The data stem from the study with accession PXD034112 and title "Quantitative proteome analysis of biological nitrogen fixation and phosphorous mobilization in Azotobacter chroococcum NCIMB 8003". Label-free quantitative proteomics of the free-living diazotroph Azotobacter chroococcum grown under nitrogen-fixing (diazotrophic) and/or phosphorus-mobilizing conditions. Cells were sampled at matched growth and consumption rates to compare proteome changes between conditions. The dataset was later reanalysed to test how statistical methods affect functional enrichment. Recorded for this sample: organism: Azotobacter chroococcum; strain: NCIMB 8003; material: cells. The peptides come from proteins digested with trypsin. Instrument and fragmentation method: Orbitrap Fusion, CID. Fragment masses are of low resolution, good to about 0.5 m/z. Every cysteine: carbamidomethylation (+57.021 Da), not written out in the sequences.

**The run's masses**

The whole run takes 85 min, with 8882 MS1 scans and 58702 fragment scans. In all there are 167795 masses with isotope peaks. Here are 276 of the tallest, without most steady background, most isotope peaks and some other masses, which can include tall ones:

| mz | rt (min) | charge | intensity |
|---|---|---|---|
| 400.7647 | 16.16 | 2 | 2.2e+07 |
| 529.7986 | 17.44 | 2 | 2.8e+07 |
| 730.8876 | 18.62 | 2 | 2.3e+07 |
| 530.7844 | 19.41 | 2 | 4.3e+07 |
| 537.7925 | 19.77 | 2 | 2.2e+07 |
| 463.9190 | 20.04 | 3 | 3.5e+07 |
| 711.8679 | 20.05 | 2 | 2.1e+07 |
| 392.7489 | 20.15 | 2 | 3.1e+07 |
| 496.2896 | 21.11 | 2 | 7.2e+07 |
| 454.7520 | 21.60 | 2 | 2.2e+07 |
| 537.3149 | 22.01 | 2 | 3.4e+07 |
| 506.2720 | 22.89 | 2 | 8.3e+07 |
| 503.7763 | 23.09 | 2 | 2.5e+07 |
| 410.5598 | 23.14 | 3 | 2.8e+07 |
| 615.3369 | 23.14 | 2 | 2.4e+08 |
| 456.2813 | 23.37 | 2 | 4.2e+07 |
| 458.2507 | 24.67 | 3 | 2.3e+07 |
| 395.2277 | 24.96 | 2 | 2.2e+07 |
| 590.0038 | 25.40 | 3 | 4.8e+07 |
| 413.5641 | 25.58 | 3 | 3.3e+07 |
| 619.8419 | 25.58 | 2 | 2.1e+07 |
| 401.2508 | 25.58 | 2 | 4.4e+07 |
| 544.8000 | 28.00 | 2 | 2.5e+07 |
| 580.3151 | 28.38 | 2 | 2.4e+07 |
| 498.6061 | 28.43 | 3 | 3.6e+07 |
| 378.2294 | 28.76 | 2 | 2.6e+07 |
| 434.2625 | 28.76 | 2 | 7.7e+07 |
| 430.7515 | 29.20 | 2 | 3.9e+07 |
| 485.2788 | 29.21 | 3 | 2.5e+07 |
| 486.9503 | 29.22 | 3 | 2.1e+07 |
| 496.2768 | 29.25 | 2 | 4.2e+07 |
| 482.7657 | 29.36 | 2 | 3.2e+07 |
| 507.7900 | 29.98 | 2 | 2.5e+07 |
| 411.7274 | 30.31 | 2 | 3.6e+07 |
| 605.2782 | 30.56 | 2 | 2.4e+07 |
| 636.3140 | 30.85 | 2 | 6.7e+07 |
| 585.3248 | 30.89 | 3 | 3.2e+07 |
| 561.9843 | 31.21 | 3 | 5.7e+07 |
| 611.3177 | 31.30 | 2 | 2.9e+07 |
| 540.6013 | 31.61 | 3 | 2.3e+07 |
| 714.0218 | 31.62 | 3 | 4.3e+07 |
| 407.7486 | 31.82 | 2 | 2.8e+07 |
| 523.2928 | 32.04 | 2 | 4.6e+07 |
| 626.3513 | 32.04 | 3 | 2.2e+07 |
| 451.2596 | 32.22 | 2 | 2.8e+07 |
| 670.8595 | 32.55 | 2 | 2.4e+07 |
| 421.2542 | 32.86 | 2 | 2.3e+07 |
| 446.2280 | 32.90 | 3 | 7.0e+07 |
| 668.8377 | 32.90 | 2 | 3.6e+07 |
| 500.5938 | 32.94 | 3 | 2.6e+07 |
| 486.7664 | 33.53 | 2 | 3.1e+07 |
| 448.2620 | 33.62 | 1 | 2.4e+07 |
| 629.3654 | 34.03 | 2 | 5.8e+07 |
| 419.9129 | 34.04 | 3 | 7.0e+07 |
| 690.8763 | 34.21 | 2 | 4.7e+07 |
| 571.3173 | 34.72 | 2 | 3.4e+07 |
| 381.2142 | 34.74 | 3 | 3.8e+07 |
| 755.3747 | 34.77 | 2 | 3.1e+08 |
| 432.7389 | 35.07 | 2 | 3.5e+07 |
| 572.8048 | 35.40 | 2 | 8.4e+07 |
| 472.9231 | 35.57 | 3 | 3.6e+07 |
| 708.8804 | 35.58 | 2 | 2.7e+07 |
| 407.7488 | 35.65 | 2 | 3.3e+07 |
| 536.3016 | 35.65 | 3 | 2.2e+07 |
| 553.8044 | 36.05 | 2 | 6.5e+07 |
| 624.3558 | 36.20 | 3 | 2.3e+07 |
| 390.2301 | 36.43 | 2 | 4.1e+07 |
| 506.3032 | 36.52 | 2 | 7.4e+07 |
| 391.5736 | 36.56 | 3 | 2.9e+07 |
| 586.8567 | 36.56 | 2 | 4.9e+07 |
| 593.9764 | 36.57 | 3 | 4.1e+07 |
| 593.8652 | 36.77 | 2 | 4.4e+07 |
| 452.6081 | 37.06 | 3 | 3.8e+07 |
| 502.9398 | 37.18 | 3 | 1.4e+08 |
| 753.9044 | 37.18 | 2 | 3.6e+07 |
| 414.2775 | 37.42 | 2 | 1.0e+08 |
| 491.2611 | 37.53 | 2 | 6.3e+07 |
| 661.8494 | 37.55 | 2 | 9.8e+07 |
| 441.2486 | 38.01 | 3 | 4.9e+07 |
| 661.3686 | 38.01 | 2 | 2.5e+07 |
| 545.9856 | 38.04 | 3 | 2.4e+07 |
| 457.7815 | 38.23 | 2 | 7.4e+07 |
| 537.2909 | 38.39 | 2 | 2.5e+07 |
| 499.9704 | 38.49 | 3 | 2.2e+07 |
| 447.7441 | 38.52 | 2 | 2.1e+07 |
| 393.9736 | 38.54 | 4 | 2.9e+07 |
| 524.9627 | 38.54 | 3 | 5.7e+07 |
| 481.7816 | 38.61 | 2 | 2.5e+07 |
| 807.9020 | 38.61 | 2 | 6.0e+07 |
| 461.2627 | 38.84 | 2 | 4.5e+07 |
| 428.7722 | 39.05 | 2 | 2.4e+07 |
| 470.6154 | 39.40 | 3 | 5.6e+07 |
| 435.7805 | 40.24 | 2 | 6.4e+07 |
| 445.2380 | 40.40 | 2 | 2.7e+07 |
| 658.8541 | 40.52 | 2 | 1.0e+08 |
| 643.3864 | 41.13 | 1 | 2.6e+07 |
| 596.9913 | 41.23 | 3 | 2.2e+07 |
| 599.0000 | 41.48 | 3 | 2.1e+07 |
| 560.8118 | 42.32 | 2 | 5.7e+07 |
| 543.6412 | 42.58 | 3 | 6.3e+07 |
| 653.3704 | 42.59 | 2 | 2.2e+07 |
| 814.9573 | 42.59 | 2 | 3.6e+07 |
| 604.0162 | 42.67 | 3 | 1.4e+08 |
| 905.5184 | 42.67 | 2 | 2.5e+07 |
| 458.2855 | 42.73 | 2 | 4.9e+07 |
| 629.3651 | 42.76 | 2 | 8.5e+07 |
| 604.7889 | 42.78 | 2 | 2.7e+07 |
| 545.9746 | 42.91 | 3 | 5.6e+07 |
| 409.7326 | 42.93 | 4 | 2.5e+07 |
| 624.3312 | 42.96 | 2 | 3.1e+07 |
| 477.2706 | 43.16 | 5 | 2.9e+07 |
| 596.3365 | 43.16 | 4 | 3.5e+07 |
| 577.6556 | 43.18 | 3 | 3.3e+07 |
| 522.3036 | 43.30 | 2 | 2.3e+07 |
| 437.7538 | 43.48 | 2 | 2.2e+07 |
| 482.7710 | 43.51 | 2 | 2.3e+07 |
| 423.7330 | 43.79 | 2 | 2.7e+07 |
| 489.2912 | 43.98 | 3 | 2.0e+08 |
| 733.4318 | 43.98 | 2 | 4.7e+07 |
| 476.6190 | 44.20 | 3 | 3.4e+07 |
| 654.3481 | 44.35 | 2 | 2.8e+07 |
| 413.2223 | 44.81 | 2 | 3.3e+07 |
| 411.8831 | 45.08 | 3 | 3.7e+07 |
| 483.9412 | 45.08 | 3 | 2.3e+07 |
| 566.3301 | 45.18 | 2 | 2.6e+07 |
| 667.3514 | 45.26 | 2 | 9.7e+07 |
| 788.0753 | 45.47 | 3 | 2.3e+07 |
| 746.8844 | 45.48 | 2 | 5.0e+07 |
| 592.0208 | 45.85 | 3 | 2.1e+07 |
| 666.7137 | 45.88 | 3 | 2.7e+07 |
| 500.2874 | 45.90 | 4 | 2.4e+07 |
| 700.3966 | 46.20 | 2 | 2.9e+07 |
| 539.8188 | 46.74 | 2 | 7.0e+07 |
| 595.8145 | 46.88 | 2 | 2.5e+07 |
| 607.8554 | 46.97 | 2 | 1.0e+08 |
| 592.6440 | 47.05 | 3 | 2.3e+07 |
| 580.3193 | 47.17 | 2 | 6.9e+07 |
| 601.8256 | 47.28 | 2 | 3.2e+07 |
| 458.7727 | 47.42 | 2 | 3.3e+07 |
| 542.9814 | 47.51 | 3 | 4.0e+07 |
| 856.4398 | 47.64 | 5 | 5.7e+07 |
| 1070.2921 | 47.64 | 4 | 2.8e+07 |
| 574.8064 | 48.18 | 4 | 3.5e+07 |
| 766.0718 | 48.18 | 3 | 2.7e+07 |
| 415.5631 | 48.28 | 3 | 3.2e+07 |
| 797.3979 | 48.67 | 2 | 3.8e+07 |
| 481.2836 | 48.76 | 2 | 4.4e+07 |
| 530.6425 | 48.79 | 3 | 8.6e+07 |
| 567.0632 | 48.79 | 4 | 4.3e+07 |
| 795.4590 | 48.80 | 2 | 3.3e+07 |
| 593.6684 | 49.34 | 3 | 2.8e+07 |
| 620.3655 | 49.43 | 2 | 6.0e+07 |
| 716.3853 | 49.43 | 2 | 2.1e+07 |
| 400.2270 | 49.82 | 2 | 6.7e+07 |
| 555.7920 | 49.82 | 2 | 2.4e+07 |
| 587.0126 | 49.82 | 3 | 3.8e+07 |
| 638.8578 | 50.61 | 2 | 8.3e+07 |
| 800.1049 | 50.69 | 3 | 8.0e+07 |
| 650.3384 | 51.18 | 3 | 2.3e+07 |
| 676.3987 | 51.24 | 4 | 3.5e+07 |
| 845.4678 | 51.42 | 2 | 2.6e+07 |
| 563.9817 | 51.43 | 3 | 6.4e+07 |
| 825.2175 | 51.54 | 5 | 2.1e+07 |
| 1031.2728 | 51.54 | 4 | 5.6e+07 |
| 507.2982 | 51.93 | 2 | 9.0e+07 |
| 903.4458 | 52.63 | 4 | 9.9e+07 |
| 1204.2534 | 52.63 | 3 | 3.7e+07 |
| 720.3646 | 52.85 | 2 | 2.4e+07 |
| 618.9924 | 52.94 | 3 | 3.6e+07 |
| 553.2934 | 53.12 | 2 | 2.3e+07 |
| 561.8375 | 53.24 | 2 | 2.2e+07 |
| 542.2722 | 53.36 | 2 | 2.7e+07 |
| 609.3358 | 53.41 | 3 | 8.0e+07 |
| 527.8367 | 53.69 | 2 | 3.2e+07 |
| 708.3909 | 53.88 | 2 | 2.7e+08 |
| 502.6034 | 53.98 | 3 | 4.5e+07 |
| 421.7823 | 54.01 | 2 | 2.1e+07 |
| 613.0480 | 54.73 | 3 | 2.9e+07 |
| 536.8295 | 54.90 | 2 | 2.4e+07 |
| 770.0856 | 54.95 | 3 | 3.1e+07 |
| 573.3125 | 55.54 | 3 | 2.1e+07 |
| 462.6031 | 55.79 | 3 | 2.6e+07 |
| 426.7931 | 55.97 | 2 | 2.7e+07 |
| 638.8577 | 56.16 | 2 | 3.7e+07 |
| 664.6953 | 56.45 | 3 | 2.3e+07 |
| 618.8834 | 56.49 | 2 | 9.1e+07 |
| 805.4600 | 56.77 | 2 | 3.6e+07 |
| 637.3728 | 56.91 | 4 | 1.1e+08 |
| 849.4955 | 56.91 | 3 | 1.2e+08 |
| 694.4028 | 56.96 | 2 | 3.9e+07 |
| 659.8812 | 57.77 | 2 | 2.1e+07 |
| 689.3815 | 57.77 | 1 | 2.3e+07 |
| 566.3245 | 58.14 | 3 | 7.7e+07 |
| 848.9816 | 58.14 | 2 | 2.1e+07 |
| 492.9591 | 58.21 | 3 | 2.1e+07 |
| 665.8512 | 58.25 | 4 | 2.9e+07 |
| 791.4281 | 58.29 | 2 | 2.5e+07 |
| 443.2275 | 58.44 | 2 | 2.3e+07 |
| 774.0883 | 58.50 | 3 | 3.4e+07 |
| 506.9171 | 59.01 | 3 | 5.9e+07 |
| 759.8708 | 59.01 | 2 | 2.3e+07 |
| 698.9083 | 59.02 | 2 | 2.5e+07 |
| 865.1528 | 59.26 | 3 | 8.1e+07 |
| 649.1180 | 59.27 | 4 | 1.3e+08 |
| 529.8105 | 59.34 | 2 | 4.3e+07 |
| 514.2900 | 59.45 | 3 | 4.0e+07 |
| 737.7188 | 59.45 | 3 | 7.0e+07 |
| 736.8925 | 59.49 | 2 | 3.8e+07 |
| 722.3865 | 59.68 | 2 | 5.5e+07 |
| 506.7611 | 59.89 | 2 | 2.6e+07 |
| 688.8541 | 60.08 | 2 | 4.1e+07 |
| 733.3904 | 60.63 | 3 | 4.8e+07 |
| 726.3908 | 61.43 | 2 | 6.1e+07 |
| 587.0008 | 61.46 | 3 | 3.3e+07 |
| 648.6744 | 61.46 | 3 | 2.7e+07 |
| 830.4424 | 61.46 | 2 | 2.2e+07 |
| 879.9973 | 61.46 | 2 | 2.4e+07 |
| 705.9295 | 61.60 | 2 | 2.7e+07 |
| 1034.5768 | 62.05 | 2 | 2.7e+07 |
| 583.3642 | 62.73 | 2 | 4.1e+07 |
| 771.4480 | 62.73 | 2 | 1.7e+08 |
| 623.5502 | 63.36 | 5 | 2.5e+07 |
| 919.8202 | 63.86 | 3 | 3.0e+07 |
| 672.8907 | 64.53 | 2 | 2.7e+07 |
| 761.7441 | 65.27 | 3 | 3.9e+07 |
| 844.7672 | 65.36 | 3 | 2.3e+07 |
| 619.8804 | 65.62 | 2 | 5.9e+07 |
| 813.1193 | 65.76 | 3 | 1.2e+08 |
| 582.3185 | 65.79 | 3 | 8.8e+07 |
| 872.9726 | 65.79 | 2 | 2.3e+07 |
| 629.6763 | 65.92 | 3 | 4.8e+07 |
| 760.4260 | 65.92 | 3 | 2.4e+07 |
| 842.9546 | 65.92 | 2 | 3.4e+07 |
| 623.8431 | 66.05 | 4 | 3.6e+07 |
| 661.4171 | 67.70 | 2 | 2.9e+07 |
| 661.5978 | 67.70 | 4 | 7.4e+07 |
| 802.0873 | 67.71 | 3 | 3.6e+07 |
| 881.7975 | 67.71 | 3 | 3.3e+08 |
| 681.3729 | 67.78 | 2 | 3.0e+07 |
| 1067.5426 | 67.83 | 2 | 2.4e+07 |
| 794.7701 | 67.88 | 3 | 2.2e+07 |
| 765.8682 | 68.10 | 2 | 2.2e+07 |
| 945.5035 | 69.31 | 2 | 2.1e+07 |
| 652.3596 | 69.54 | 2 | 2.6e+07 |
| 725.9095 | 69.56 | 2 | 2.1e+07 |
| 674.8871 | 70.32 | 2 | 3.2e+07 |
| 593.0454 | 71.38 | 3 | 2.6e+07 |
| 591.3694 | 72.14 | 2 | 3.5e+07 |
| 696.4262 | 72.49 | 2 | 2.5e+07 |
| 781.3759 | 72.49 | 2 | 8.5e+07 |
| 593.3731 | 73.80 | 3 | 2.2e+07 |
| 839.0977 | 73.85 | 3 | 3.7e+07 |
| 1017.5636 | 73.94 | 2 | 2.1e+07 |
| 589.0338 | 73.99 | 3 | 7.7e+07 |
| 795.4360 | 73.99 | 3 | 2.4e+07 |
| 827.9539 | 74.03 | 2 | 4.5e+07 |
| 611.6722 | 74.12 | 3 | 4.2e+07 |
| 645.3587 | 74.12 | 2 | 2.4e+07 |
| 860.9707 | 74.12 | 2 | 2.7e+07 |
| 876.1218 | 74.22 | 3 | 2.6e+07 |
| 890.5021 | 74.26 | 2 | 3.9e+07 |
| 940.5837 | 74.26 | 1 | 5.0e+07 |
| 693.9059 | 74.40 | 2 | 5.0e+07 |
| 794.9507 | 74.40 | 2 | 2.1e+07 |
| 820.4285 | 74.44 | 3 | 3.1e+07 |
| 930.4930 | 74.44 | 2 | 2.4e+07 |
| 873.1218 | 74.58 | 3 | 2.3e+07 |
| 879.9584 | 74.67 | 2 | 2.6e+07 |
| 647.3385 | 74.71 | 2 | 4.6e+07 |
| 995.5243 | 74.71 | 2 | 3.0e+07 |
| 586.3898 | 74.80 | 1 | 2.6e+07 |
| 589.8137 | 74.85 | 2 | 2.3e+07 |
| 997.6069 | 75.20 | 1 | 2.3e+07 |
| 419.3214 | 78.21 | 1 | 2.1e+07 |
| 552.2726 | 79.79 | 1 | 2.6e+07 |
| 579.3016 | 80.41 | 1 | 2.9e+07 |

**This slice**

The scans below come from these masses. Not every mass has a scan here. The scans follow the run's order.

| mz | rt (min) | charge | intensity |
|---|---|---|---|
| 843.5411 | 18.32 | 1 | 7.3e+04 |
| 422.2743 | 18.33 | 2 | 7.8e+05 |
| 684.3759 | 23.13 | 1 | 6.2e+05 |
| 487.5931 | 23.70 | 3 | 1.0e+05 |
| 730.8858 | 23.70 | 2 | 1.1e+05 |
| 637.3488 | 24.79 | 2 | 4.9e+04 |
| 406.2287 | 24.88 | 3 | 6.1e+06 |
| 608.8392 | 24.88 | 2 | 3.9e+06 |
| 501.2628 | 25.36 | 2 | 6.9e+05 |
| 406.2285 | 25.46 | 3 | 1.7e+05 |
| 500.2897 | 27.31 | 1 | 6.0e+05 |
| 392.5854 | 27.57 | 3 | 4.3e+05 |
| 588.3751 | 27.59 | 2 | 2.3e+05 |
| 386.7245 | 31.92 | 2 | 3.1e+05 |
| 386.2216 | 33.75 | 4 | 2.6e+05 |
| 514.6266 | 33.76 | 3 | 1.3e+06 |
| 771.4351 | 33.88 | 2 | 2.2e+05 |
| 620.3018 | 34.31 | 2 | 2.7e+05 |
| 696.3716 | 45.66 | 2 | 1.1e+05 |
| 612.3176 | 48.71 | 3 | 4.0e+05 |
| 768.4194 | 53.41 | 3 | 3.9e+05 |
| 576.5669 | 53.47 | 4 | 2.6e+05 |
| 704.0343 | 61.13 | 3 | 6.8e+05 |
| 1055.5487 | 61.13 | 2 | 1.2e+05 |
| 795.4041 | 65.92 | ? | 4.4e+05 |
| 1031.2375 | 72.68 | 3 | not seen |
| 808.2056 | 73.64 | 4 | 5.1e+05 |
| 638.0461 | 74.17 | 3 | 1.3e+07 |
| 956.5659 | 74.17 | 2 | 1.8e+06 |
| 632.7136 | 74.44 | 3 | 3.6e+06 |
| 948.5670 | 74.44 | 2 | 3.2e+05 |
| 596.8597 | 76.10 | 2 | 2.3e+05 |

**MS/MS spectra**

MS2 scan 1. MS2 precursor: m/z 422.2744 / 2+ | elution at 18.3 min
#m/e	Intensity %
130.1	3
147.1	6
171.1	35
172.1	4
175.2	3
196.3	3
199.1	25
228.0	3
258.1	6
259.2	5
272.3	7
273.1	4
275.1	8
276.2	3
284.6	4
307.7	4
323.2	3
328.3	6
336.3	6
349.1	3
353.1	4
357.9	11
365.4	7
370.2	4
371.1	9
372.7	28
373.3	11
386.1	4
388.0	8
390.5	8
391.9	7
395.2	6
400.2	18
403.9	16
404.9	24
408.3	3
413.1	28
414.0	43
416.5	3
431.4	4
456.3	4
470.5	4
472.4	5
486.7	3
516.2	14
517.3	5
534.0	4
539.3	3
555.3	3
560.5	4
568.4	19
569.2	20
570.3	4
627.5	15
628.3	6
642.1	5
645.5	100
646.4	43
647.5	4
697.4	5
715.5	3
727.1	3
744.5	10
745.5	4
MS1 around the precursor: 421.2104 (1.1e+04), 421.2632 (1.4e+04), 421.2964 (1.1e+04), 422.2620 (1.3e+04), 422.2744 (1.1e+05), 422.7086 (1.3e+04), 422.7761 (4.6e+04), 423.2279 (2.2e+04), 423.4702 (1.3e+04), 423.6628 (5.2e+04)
Rank 1: VVEQIKK (confidence 85%) or VVEQLKK (confidence 10%)
Ions assigned (top candidate):
147.1 y1+
275.1 y2+
516.2 y4+
645.5 y5+
744.5 y6+
372.7 y6++
199.1 b2+
456.3 b4+
569.2 b5+
697.4 b6+
258.1 y2-NH3+
370.2 y3-H2O+
371.1 y3-NH3+
171.1 a2+
413.1 precursor-H2O++
517.3 y4+ M+1
570.3 b5+ M+1
646.4 y5+ M+1
745.5 y6+ M+1

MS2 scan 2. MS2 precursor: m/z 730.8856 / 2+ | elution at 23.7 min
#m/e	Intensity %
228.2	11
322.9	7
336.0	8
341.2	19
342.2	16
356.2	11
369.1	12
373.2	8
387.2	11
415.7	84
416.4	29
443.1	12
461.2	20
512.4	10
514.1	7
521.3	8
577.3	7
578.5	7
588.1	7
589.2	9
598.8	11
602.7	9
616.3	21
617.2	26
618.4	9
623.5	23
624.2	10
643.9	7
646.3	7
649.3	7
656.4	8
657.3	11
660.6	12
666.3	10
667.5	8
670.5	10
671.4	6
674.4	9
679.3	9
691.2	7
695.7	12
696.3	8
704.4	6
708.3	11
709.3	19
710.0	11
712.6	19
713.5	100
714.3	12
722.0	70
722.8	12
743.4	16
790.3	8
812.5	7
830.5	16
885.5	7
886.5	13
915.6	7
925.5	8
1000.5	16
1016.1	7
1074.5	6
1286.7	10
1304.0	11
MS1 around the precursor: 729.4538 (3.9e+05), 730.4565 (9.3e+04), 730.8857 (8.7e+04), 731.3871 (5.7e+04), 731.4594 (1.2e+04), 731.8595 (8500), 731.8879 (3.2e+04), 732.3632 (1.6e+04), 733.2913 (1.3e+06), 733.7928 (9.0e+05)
Rank 1: LTATEDAAARSQAR (confidence 99%)
Ions assigned:
461.2 y4+
617.2 y5+
830.5 y8+
415.7 y8++
1074.5 y10+
387.2 b4+
1000.5 b10+
1286.7 b13+
643.9 b13++
228.2 y2-H2O+
356.2 y3-H2O+
812.5 y8-H2O+
674.4 y13++ or a7+
722.0 precursor-H2O++

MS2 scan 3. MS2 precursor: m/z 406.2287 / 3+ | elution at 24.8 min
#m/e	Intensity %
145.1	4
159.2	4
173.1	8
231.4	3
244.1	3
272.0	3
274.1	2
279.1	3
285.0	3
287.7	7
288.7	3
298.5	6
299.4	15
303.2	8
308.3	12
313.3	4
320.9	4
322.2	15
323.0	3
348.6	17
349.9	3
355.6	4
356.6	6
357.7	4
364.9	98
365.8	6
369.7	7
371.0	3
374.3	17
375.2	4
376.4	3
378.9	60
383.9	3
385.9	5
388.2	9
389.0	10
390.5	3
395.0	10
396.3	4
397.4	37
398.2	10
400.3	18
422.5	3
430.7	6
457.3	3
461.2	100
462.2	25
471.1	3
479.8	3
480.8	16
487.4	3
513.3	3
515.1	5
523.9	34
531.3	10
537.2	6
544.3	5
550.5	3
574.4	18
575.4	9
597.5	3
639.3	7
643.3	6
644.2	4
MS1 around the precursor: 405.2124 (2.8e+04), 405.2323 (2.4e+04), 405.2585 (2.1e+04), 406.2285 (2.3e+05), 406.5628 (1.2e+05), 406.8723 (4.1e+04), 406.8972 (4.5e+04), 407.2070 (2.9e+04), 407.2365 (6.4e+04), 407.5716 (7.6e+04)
Rank 1: RKDGWLSAQR (confidence 99%)
Ions assigned:
303.2 y2+
374.3 y3+
461.2 y4+
574.4 y5+
531.3 y9++
457.3 b4+
643.3 b5+
322.2 b5++
378.9 b6++
159.2 W immonium
375.2 y3+ M+1
462.2 y4+ M+1
575.4 y5+ M+1

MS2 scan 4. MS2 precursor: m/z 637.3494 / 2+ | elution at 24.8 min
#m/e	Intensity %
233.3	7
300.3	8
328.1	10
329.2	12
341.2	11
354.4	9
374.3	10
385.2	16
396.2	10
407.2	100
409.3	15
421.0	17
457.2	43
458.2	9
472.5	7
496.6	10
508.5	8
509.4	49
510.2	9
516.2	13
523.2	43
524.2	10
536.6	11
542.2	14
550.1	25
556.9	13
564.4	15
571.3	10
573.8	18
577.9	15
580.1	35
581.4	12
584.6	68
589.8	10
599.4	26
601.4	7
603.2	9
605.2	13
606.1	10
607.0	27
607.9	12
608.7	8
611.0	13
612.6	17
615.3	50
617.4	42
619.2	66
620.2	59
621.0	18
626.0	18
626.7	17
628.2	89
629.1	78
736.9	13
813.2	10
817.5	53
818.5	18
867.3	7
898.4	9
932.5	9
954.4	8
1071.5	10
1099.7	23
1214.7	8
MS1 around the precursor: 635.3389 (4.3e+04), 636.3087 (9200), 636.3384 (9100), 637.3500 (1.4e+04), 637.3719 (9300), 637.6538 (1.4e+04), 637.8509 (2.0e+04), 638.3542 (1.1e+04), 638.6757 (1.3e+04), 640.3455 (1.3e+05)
Rank 1: unassigned

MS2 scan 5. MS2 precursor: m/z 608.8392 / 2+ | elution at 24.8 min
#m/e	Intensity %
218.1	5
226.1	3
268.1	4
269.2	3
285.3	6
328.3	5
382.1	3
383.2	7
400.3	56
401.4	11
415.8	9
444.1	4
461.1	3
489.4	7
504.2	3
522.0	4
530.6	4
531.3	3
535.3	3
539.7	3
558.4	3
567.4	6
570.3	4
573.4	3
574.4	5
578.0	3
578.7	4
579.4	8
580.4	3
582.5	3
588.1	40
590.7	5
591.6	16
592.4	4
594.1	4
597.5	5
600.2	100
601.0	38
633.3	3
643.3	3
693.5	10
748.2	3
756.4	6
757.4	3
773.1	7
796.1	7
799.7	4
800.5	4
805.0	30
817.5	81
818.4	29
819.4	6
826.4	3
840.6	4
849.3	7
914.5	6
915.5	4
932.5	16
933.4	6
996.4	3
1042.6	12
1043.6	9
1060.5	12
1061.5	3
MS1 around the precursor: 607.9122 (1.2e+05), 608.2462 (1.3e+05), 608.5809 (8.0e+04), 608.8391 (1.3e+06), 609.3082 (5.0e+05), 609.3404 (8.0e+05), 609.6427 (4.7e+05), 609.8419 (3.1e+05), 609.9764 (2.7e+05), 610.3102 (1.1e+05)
Rank 1: RKDGWLSAQR (confidence 99%)
Ions assigned:
574.4 y5+
817.5 y7+
932.5 y8+
1060.5 y9+
285.3 b2+
400.3 b3+
643.3 b5+
756.4 b6+
1042.6 b9+
268.1 b2-NH3+
383.2 b3-NH3+
826.4 b7-NH3+
600.2 precursor-H2O++
401.4 b3+ M+1
757.4 b6+ M+1
818.4 y7+ M+1
933.4 y8+ M+1
1061.5 y9+ M+1

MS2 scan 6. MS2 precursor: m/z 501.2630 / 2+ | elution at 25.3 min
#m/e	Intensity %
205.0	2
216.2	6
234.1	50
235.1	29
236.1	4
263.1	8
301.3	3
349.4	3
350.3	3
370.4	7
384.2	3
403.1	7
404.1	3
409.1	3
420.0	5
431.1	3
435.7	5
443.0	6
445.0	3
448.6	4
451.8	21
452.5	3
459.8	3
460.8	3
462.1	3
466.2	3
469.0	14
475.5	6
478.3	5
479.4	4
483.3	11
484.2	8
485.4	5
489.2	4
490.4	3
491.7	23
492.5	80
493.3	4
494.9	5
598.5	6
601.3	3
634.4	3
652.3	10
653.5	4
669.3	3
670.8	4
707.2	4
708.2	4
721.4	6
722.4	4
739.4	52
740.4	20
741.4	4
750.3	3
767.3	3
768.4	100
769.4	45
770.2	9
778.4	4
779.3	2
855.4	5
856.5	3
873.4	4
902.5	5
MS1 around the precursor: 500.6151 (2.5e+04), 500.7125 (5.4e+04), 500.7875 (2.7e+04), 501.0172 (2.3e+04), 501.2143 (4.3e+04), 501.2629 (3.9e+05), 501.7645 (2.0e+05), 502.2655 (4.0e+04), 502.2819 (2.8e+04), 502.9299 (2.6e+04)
Rank 1: VYSFRDSK (confidence 99%)
Ions assigned:
234.1 y2+
652.3 y5+
739.4 y6+
451.8 y7++
263.1 b2+
350.3 b3+
768.4 b6+
855.4 b7+
216.2 y2-H2O+
634.4 y5-H2O+
721.4 y6-H2O+
750.3 b6-H2O+
492.5 precursor-H2O++
653.5 y5+ M+1
740.4 y6+ M+1
769.4 b6+ M+1
856.5 b7+ M+1

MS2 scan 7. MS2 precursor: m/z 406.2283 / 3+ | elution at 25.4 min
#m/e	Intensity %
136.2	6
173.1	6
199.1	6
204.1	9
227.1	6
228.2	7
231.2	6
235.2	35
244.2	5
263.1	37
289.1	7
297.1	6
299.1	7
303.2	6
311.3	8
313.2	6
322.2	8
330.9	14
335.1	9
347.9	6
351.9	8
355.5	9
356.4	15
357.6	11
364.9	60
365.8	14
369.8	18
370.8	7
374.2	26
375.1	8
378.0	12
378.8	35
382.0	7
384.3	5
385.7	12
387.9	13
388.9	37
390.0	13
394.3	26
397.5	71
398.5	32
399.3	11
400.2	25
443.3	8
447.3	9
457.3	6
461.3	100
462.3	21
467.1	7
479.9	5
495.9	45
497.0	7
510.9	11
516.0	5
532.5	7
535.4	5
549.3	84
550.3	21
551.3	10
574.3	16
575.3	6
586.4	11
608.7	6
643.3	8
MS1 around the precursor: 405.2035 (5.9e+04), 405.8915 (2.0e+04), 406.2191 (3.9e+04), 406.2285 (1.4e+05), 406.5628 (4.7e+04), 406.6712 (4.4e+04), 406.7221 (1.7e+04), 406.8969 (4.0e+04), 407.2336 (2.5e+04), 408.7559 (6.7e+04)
Same precursor as scan 3. Shared peaks include scan 3's b4+, b5+, b5++, b6++, y2+, y3+, y4+ and y5+.
Rank 1: RKDGWLSAQR (confidence 99%)
Ions assigned:
303.2 y2+
374.2 y3+
461.3 y4+
574.3 y5+
457.3 b4+
643.3 b5+
322.2 b5++
378.8 b6++
375.1 y3+ M+1
462.3 y4+ M+1
575.3 y5+ M+1

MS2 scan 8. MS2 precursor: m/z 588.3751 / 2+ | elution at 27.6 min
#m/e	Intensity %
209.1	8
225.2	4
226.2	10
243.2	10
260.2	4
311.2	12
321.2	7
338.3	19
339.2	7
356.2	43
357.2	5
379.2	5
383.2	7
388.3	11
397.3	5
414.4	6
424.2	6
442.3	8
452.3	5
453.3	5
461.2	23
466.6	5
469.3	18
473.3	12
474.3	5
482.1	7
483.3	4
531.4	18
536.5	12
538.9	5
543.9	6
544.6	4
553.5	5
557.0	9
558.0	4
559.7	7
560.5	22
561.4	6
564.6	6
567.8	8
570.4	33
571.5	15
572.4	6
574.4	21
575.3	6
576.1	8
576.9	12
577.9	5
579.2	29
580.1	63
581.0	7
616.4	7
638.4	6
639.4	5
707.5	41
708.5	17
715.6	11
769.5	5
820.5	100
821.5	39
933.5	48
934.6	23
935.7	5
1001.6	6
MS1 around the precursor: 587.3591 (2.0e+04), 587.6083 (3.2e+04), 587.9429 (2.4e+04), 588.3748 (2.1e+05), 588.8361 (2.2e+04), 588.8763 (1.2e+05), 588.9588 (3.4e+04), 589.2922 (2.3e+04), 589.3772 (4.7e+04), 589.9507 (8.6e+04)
Rank 1: NKILFVGTKR (confidence 99%)
Ions assigned:
461.2 y4+
560.5 y5+
707.5 y6+
820.5 y7+
933.5 y8+
531.4 y9++
243.2 b2+
356.2 b3+
469.3 b4+
616.4 b5+
715.6 b6+
1001.6 b9+
225.2 b2-H2O+
226.2 b2-NH3+
338.3 b3-H2O+
452.3 b4-NH3+
579.2 precursor-H2O++
357.2 b3+ M+1
561.4 y5+ M+1
708.5 y6+ M+1
821.5 y7+ M+1
934.6 y8+ M+1

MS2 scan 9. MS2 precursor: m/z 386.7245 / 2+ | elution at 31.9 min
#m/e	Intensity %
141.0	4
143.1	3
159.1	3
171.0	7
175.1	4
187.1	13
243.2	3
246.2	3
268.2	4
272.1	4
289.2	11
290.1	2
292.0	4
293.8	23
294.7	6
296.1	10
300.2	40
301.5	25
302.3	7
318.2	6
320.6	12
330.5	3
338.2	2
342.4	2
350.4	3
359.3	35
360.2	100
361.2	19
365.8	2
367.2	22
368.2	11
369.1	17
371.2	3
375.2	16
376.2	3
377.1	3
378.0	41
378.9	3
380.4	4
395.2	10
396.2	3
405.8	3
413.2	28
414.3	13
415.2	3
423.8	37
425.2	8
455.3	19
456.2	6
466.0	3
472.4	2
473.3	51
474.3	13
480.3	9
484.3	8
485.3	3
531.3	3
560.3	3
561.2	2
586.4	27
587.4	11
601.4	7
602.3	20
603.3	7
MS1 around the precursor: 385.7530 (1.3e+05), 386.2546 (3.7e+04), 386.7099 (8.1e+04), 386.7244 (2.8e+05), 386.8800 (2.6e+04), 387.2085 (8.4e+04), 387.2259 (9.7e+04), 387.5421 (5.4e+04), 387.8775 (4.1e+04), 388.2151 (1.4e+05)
Rank 1: ADLLANR (confidence 75%)
Ions assigned:
175.1 y1+
289.2 y2+
360.2 y3+
473.3 y4+
586.4 y5+
293.8 y5++
187.1 b2+
300.2 b3+
413.2 b4+
484.3 b5+
455.3 y4-H2O+
395.2 b4-H2O+
159.1 a2+
378.0 precursor-H2O++
361.2 y3+ M+1
396.2 b4-H2O+ M+1
474.3 y4+ M+1
485.3 b5+ M+1
587.4 y5+ M+1

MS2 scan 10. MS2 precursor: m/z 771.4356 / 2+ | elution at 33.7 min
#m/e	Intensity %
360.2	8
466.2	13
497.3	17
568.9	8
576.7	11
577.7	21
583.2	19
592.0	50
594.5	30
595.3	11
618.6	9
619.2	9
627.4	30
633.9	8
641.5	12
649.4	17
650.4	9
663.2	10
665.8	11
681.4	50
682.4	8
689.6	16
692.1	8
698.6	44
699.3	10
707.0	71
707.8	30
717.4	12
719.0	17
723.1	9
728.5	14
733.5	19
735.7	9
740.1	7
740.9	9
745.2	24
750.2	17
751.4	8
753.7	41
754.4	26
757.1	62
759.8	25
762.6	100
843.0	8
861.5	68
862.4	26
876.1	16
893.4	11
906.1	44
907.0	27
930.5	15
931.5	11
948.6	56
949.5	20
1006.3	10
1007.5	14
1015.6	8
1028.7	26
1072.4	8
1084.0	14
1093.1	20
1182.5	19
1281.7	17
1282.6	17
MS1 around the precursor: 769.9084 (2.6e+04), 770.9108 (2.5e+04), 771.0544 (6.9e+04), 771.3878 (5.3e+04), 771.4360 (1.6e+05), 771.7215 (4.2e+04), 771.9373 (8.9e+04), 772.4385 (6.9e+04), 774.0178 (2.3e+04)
Rank 1: ERYTVLVSPHVNK (confidence 99%)
Ions assigned:
360.2 y3+
497.3 y4+
594.5 y5+
681.4 y6+
893.4 y8+
707.0 y12++
649.4 b5+
861.5 b7+
948.6 b8+
1182.5 b10+
592.0 b10++
1281.7 b11+
698.6 b12++
930.5 b8-H2O+
762.6 precursor-H2O++
650.4 b5+ M+1
682.4 y6+ M+1
862.4 b7+ M+1
931.5 b8-H2O+ M+1
949.5 b8+ M+1
1282.6 b11+ M+1

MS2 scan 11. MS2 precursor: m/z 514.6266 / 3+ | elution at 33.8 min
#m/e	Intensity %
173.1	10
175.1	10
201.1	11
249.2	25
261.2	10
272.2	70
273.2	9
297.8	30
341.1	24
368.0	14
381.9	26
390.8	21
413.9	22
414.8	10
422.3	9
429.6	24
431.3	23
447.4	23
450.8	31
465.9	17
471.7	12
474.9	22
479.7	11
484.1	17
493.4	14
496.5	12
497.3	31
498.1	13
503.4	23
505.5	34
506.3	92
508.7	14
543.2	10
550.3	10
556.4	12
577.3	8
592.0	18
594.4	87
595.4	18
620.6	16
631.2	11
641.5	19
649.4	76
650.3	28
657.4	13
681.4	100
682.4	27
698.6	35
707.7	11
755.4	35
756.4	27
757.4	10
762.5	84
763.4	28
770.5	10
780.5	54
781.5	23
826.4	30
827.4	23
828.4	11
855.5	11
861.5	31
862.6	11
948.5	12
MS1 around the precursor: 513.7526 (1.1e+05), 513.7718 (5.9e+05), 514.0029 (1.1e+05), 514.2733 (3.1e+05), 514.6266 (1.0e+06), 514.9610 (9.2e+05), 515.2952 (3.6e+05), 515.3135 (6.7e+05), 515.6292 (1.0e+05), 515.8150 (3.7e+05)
Same neutral mass as scan 10, at another charge and at about the same time. Recurring here: scan 10's b5+, b7+, b8+, b10++, b12++, y4+, y5+ and y6+.
Rank 1: ERYTVLVSPHVNK (confidence 99%)
Ions assigned:
261.2 y2+
497.3 y4+
249.2 y4++
594.4 y5+
297.8 y5++
681.4 y6+
341.1 y6++
780.5 y7+
390.8 y7++
447.4 y8++
550.3 b4+
649.4 b5+
762.5 b6+
861.5 b7+
948.5 b8+
474.9 b8++
592.0 b10++
641.5 b11++
698.6 b12++
577.3 y5-NH3+
381.9 b6++ or y7-H2O++
431.3 b7++ or b3-H2O+
508.7 precursor-H2O+++
498.1 y4+ M+1
595.4 y5+ M+1
650.3 b5+ M+1
682.4 y6+ M+1
763.4 b6+ M+1
781.5 y7+ M+1
862.6 b7+ M+1

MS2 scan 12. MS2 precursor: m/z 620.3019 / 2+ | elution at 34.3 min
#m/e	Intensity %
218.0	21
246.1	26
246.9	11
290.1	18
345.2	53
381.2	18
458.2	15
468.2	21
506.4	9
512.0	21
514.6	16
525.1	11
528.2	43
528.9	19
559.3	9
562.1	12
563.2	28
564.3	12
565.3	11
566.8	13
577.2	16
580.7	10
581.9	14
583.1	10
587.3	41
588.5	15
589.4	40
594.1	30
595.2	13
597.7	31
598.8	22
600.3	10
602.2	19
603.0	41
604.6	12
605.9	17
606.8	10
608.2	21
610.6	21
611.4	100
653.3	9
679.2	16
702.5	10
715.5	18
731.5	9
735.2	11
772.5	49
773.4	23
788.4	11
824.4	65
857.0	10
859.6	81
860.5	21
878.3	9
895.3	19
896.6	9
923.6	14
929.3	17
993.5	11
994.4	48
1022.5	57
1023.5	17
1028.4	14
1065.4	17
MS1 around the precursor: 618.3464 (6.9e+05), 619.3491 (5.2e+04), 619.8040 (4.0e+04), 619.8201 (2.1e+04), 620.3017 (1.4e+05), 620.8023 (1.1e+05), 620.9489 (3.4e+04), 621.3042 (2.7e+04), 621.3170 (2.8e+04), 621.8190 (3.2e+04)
Rank 1: GCYSGQEIVAR (confidence 99%)
Ions assigned:
246.1 y2+
345.2 y3+
458.2 y4+
587.3 y5+
715.5 y6+
772.5 y7+
859.6 y8+
1022.5 y9+
512.0 y9++
218.0 b2+
381.2 b3+
468.2 b4+
525.1 b5+
653.3 b6+
895.3 b8+
994.4 b9+
1065.4 b10+
611.4 precursor-H2O++
588.5 y5+ M+1
773.4 y7+ M+1
860.5 y8+ M+1
1023.5 y9+ M+1

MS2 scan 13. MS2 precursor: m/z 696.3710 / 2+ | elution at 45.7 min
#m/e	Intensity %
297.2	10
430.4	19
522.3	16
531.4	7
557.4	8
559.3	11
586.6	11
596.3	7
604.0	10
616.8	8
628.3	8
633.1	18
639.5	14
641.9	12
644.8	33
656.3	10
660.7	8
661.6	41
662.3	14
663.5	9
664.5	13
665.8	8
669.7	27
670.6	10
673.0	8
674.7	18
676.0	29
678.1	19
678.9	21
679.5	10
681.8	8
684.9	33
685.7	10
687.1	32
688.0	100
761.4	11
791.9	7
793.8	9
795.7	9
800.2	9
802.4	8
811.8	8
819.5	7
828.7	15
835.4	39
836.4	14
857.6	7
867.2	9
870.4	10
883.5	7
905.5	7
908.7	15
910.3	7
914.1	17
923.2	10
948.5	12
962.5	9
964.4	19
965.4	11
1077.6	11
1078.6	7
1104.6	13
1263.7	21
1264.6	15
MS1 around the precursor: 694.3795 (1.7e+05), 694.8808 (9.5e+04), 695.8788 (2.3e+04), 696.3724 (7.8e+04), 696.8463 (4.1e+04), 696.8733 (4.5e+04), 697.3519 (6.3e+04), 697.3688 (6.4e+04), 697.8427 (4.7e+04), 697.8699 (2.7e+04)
Rank 1: KGELEFEEAAIR (confidence 99%)
Ions assigned:
430.4 y4+
559.3 y5+
835.4 y7+
964.4 y8+
1077.6 y9+
604.0 y10++
1263.7 y11+
557.4 b5+
962.5 b8+
1104.6 b10+
297.2 b3-H2O+
687.1 precursor-H2O++
836.4 y7+ M+1
965.4 y8+ M+1
1078.6 y9+ M+1
1264.6 y11+ M+1

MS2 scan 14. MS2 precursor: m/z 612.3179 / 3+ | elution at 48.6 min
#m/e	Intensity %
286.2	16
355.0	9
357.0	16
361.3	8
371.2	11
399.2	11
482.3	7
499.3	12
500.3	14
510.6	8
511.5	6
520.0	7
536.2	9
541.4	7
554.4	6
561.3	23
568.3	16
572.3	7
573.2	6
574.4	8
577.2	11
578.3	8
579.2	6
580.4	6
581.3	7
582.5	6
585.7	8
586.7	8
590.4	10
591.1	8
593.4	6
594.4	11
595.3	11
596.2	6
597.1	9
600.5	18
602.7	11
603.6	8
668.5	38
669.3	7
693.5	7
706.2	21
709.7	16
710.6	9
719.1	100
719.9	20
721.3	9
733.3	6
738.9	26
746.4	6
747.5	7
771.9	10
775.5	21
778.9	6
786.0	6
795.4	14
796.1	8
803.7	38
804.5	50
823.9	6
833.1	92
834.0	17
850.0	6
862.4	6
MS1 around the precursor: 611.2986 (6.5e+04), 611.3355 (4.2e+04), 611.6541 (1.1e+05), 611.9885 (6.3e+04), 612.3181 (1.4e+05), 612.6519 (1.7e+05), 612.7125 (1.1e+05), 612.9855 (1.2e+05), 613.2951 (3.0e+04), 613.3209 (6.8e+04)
Rank 1: GLDITLTTTARTDDEGR (confidence 99%)
Ions assigned:
361.3 y3+
510.6 y9++
561.3 y10++
668.5 y12++
719.1 y13++
775.5 y14++
833.1 y15++
286.2 b3+
399.2 b4+
500.3 b5+
482.3 b5-H2O+

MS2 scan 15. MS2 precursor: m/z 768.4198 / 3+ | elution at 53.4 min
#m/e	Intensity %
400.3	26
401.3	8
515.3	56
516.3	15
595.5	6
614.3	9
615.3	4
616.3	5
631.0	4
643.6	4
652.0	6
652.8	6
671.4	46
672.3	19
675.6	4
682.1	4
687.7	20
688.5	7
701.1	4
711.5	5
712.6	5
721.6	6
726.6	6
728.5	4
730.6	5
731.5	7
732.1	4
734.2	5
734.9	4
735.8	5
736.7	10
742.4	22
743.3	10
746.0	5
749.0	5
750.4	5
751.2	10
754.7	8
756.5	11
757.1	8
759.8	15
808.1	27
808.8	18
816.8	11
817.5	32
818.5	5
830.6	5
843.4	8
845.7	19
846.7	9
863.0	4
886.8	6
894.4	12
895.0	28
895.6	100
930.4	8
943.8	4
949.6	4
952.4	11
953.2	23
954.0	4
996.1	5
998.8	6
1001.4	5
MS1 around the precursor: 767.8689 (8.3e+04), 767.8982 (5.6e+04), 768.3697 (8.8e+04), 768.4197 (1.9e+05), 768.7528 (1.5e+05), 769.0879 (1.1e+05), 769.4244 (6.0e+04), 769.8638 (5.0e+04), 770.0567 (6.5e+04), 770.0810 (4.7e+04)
Rank 1: HPKPAPDVYLLAASTAGVDPQR (confidence 99%)
Ions assigned:
400.3 y3+
515.3 y4+
614.3 y5+
671.4 y6+
742.4 y7+
843.4 y8+
1001.4 y10+
616.3 b11++
687.7 b13++
845.7 b17++
895.0 b18++
952.4 b19++
808.1 b16-H2O++
401.3 y3+ M+1
516.3 y4+ M+1
615.3 y5+ M+1
672.3 y6+ M+1

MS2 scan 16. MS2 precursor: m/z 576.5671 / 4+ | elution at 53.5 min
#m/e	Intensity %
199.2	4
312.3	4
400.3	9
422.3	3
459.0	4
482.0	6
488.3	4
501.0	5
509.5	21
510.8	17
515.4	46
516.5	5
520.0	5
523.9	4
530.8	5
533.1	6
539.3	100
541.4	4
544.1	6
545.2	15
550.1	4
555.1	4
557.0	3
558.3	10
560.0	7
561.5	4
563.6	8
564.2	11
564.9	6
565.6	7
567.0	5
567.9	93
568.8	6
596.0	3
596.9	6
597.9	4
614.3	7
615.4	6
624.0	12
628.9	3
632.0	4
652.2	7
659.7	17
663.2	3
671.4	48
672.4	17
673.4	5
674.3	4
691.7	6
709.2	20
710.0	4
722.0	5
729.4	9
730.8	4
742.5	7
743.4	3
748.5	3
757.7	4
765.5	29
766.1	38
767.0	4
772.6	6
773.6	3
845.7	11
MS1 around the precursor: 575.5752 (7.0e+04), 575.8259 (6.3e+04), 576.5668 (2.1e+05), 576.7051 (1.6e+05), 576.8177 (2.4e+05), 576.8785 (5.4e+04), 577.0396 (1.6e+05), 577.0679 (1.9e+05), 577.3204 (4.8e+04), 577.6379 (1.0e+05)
The same neutral mass as scan 15, in a different charge state and at about the same time. Shared peaks include scan 15's b17++, y3+, y4+, y5+, y6+ and y7+.
Rank 1: HPKPAPDVYLLAASTAGVDPQR (confidence 99%)
Ions assigned:
400.3 y3+
515.4 y4+
614.3 y5+
671.4 y6+
742.5 y7+
545.2 b16+++
845.7 b17++
564.2 b17+++
516.5 y4+ M+1
672.4 y6+ M+1

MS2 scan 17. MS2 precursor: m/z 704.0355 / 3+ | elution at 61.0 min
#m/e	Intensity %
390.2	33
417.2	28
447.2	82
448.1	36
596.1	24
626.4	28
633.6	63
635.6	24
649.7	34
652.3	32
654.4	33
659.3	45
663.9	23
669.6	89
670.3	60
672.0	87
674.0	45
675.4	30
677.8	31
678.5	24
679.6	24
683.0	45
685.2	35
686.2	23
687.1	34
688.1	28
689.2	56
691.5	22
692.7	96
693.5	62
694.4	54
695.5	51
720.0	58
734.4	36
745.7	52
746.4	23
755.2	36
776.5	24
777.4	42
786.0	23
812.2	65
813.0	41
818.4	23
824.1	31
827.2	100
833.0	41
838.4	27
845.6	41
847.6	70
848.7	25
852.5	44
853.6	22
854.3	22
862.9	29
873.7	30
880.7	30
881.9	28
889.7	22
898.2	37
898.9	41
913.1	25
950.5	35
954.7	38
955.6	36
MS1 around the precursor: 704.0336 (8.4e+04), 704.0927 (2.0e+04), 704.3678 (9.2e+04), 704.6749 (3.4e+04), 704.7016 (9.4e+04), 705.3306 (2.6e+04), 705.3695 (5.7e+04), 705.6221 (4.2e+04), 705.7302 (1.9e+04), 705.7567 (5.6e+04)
Rank 1: TTLTAALTKVCSETWGGSAR (confidence 99%)
Ions assigned:
390.2 y4+
447.2 y5+
734.4 y7+
950.5 y9+
669.6 y12++
720.0 y13++
776.5 y14++
812.2 y15++
847.6 y16++
898.2 y17++
954.7 y18++
417.2 b4+
689.2 b13++
889.7 b17++

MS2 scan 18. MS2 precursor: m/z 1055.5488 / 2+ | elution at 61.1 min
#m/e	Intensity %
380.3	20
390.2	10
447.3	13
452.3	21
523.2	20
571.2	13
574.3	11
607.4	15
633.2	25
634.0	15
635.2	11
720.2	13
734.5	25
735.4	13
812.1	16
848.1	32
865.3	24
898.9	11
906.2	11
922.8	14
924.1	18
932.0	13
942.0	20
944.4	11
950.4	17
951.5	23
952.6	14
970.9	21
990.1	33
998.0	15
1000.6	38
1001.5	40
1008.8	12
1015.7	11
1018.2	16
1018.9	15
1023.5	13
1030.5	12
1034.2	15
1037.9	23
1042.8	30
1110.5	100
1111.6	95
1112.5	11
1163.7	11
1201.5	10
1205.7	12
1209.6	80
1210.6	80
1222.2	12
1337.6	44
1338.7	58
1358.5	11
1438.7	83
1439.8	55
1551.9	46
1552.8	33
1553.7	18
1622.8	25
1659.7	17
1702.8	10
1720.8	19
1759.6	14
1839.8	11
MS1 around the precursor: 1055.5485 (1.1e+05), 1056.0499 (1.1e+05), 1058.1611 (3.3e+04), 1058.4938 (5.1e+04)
Same neutral mass as scan 17, in a different charge state and at about the same time. Recurring here: scan 17's y4+, y5+, y7+, y9+ and y15++.
Rank 1: TTLTAALTKVCSETWGGSAR (confidence 99%)
Ions assigned:
390.2 y4+
447.3 y5+
633.2 y6+
734.5 y7+
950.4 y9+
1110.5 y10+
1209.6 y11+
1337.6 y12+
1438.7 y13+
1551.9 y14+
1622.8 y15+
812.1 y15++
1000.6 b10+
1720.8 b16+
1702.8 b16-H2O+
735.4 y7+ M+1
1439.8 y13+ M+1
1552.8 y14+ M+1

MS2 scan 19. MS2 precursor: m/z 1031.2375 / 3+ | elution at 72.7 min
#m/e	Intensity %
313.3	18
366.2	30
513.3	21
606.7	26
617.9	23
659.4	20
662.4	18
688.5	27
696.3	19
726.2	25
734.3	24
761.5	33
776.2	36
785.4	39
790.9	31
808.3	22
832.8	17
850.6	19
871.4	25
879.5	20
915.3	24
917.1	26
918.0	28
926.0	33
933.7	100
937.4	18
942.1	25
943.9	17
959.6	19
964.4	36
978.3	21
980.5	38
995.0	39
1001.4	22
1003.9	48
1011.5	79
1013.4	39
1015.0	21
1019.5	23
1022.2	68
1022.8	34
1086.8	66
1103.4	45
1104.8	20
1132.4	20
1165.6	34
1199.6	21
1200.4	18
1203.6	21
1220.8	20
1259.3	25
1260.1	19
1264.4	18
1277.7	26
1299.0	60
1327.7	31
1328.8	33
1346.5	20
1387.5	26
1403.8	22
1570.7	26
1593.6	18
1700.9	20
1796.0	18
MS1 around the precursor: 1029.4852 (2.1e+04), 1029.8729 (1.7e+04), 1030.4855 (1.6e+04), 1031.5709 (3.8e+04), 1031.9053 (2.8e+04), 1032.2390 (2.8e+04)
Rank 1: unidentified

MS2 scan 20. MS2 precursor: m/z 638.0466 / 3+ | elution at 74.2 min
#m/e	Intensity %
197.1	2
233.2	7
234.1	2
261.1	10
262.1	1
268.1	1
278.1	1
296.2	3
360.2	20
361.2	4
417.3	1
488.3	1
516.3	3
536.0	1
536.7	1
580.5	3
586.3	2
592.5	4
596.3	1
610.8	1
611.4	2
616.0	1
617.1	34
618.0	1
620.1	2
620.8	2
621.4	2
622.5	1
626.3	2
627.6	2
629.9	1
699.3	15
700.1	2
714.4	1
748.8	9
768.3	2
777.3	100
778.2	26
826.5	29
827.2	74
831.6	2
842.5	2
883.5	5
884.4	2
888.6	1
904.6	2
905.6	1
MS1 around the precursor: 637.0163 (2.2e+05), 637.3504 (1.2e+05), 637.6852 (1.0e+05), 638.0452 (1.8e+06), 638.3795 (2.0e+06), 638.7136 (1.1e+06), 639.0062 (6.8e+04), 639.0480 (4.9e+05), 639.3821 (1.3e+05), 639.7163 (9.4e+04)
Rank 1: M[Oxidation]LVGVNVLADAVKATLGPK (confidence 99%)
Ions assigned:
586.3 y6+
592.5 y12++
748.8 y15++
777.3 y16++
261.1 b2+
360.2 b3+
516.3 b5+
842.5 b8+
233.2 a2+
699.3 b14++ or y14++
361.2 b3+ M+1

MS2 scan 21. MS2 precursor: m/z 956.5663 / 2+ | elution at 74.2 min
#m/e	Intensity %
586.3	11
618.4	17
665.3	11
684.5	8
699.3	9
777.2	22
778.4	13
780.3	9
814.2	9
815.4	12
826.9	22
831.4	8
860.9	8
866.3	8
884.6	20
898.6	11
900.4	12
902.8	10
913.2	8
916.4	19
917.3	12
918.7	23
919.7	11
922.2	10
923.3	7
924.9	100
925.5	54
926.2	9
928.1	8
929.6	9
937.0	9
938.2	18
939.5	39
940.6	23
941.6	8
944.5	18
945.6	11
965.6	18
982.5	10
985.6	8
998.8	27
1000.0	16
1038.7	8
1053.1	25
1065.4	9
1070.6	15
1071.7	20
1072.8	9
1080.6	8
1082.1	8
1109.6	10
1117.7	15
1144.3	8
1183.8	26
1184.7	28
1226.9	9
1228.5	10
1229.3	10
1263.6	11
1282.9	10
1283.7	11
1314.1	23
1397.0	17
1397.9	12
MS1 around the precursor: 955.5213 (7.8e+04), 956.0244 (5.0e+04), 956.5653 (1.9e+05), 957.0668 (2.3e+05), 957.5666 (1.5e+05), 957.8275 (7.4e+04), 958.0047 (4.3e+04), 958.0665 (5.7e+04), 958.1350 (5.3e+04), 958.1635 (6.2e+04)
Rank 1: M[Oxidation]LVGVNVLADAVKATLGPK (confidence 99%)
Ions assigned:
884.6 y9+
1070.6 y11+
1183.8 y12+
1282.9 y13+
1397.0 y14+
777.2 y16++

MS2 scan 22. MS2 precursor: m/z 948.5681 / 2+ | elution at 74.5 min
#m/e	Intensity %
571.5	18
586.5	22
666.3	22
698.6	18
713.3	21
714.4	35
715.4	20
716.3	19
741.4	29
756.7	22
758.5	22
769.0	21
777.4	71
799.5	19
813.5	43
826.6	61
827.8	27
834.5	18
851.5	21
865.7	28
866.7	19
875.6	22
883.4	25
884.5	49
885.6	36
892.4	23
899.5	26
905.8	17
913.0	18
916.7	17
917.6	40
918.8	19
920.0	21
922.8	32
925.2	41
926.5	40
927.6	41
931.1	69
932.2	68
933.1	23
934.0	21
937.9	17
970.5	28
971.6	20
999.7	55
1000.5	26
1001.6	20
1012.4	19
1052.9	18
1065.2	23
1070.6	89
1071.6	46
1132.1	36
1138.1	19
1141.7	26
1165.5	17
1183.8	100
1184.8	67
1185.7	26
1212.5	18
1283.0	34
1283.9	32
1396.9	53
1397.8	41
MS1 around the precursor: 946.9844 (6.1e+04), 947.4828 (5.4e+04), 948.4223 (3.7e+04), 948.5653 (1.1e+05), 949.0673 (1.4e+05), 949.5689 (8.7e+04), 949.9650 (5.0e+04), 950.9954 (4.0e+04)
Relative to scan 21, this peptide measures about 16.00 Da lighter. Recurring here: scan 21's y9+, y11+, y12+, y13+ and y14+.
Rank 1: MLVGVNVLADAVKATLGPK (confidence 99%)
Ions assigned:
586.5 y6+
714.4 y7+
813.5 y8+
884.5 y9+
999.7 y10+
1070.6 y11+
1183.8 y12+
1283.0 y13+
1396.9 y14+
713.3 b7+
1012.4 b10+
826.6 b8+ or y17++
715.4 y7+ M+1
885.6 y9+ M+1
1071.6 y11+ M+1
1184.8 y12+ M+1
1283.9 y13+ M+1
1397.8 y14+ M+1

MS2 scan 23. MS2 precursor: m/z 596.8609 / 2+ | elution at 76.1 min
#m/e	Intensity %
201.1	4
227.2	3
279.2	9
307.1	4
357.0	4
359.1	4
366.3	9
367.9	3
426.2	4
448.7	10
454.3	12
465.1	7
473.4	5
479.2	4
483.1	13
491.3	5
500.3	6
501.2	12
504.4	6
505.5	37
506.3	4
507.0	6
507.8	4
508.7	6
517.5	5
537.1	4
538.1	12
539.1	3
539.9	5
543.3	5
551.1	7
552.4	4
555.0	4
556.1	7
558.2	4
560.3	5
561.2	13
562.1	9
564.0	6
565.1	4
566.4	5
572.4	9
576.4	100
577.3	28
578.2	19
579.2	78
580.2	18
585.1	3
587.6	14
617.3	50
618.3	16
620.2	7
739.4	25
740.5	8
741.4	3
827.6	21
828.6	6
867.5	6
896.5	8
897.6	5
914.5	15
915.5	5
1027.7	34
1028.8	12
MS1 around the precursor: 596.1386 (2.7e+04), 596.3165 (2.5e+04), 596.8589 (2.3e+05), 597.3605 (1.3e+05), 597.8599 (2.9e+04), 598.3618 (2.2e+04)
Rank 1: LIVQYPLSLF (confidence 25%) or IIVQYPLSLF (confidence 25%) or IIVQYPISLF (confidence 25%) or LIVQYPISLF (confidence 25%)
Ions assigned (top candidate):
279.2 y2+
366.3 y3+
479.2 y4+
576.4 y5+
739.4 y6+
867.5 y7+
227.2 b2+
454.3 b4+
617.3 b5+
827.6 b7+
914.5 b8+
1027.7 b9+
896.5 b8-H2O+
587.6 precursor-H2O++
577.3 y5+ M+1
618.3 b5+ M+1
740.5 y6+ M+1
828.6 b7+ M+1
915.5 b8+ M+1
1028.8 b9+ M+1

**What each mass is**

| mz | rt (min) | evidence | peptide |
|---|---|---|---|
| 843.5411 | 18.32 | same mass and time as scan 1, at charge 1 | VVEQIKK |
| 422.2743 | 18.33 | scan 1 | VVEQIKK |
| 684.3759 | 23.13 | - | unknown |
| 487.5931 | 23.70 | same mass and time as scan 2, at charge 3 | LTATEDAAARSQAR |
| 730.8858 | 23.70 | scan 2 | LTATEDAAARSQAR |
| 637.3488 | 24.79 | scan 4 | unknown |
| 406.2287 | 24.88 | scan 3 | RKDGWLSAQR |
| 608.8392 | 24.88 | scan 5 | RKDGWLSAQR |
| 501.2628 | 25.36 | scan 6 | VYSFRDSK |
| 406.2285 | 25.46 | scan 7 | RKDGWLSAQR |
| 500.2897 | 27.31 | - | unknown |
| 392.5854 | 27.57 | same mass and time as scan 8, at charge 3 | NKILFVGTKR |
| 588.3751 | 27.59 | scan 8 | NKILFVGTKR |
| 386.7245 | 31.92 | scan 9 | ADLLANR (uncertain) |
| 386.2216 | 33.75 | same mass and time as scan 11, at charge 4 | ERYTVLVSPHVNK |
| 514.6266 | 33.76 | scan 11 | ERYTVLVSPHVNK |
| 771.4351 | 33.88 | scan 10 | ERYTVLVSPHVNK |
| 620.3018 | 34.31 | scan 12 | GCYSGQEIVAR |
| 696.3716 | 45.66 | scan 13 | KGELEFEEAAIR |
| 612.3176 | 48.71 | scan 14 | GLDITLTTTARTDDEGR |
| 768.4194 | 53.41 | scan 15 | HPKPAPDVYLLAASTAGVDPQR |
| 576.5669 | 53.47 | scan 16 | HPKPAPDVYLLAASTAGVDPQR |
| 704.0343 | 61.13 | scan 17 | TTLTAALTKVCSETWGGSAR |
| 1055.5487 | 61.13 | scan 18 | TTLTAALTKVCSETWGGSAR |
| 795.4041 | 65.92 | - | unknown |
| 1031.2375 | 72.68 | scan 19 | unknown |
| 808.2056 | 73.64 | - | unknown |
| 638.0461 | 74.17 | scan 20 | M[Oxidation]LVGVNVLADAVKATLGPK |
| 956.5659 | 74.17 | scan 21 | M[Oxidation]LVGVNVLADAVKATLGPK |
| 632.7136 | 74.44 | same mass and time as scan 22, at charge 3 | MLVGVNVLADAVKATLGPK |
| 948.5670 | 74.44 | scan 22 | MLVGVNVLADAVKATLGPK |
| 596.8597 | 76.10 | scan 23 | LIVQYPLSLF (I or L uncertain) |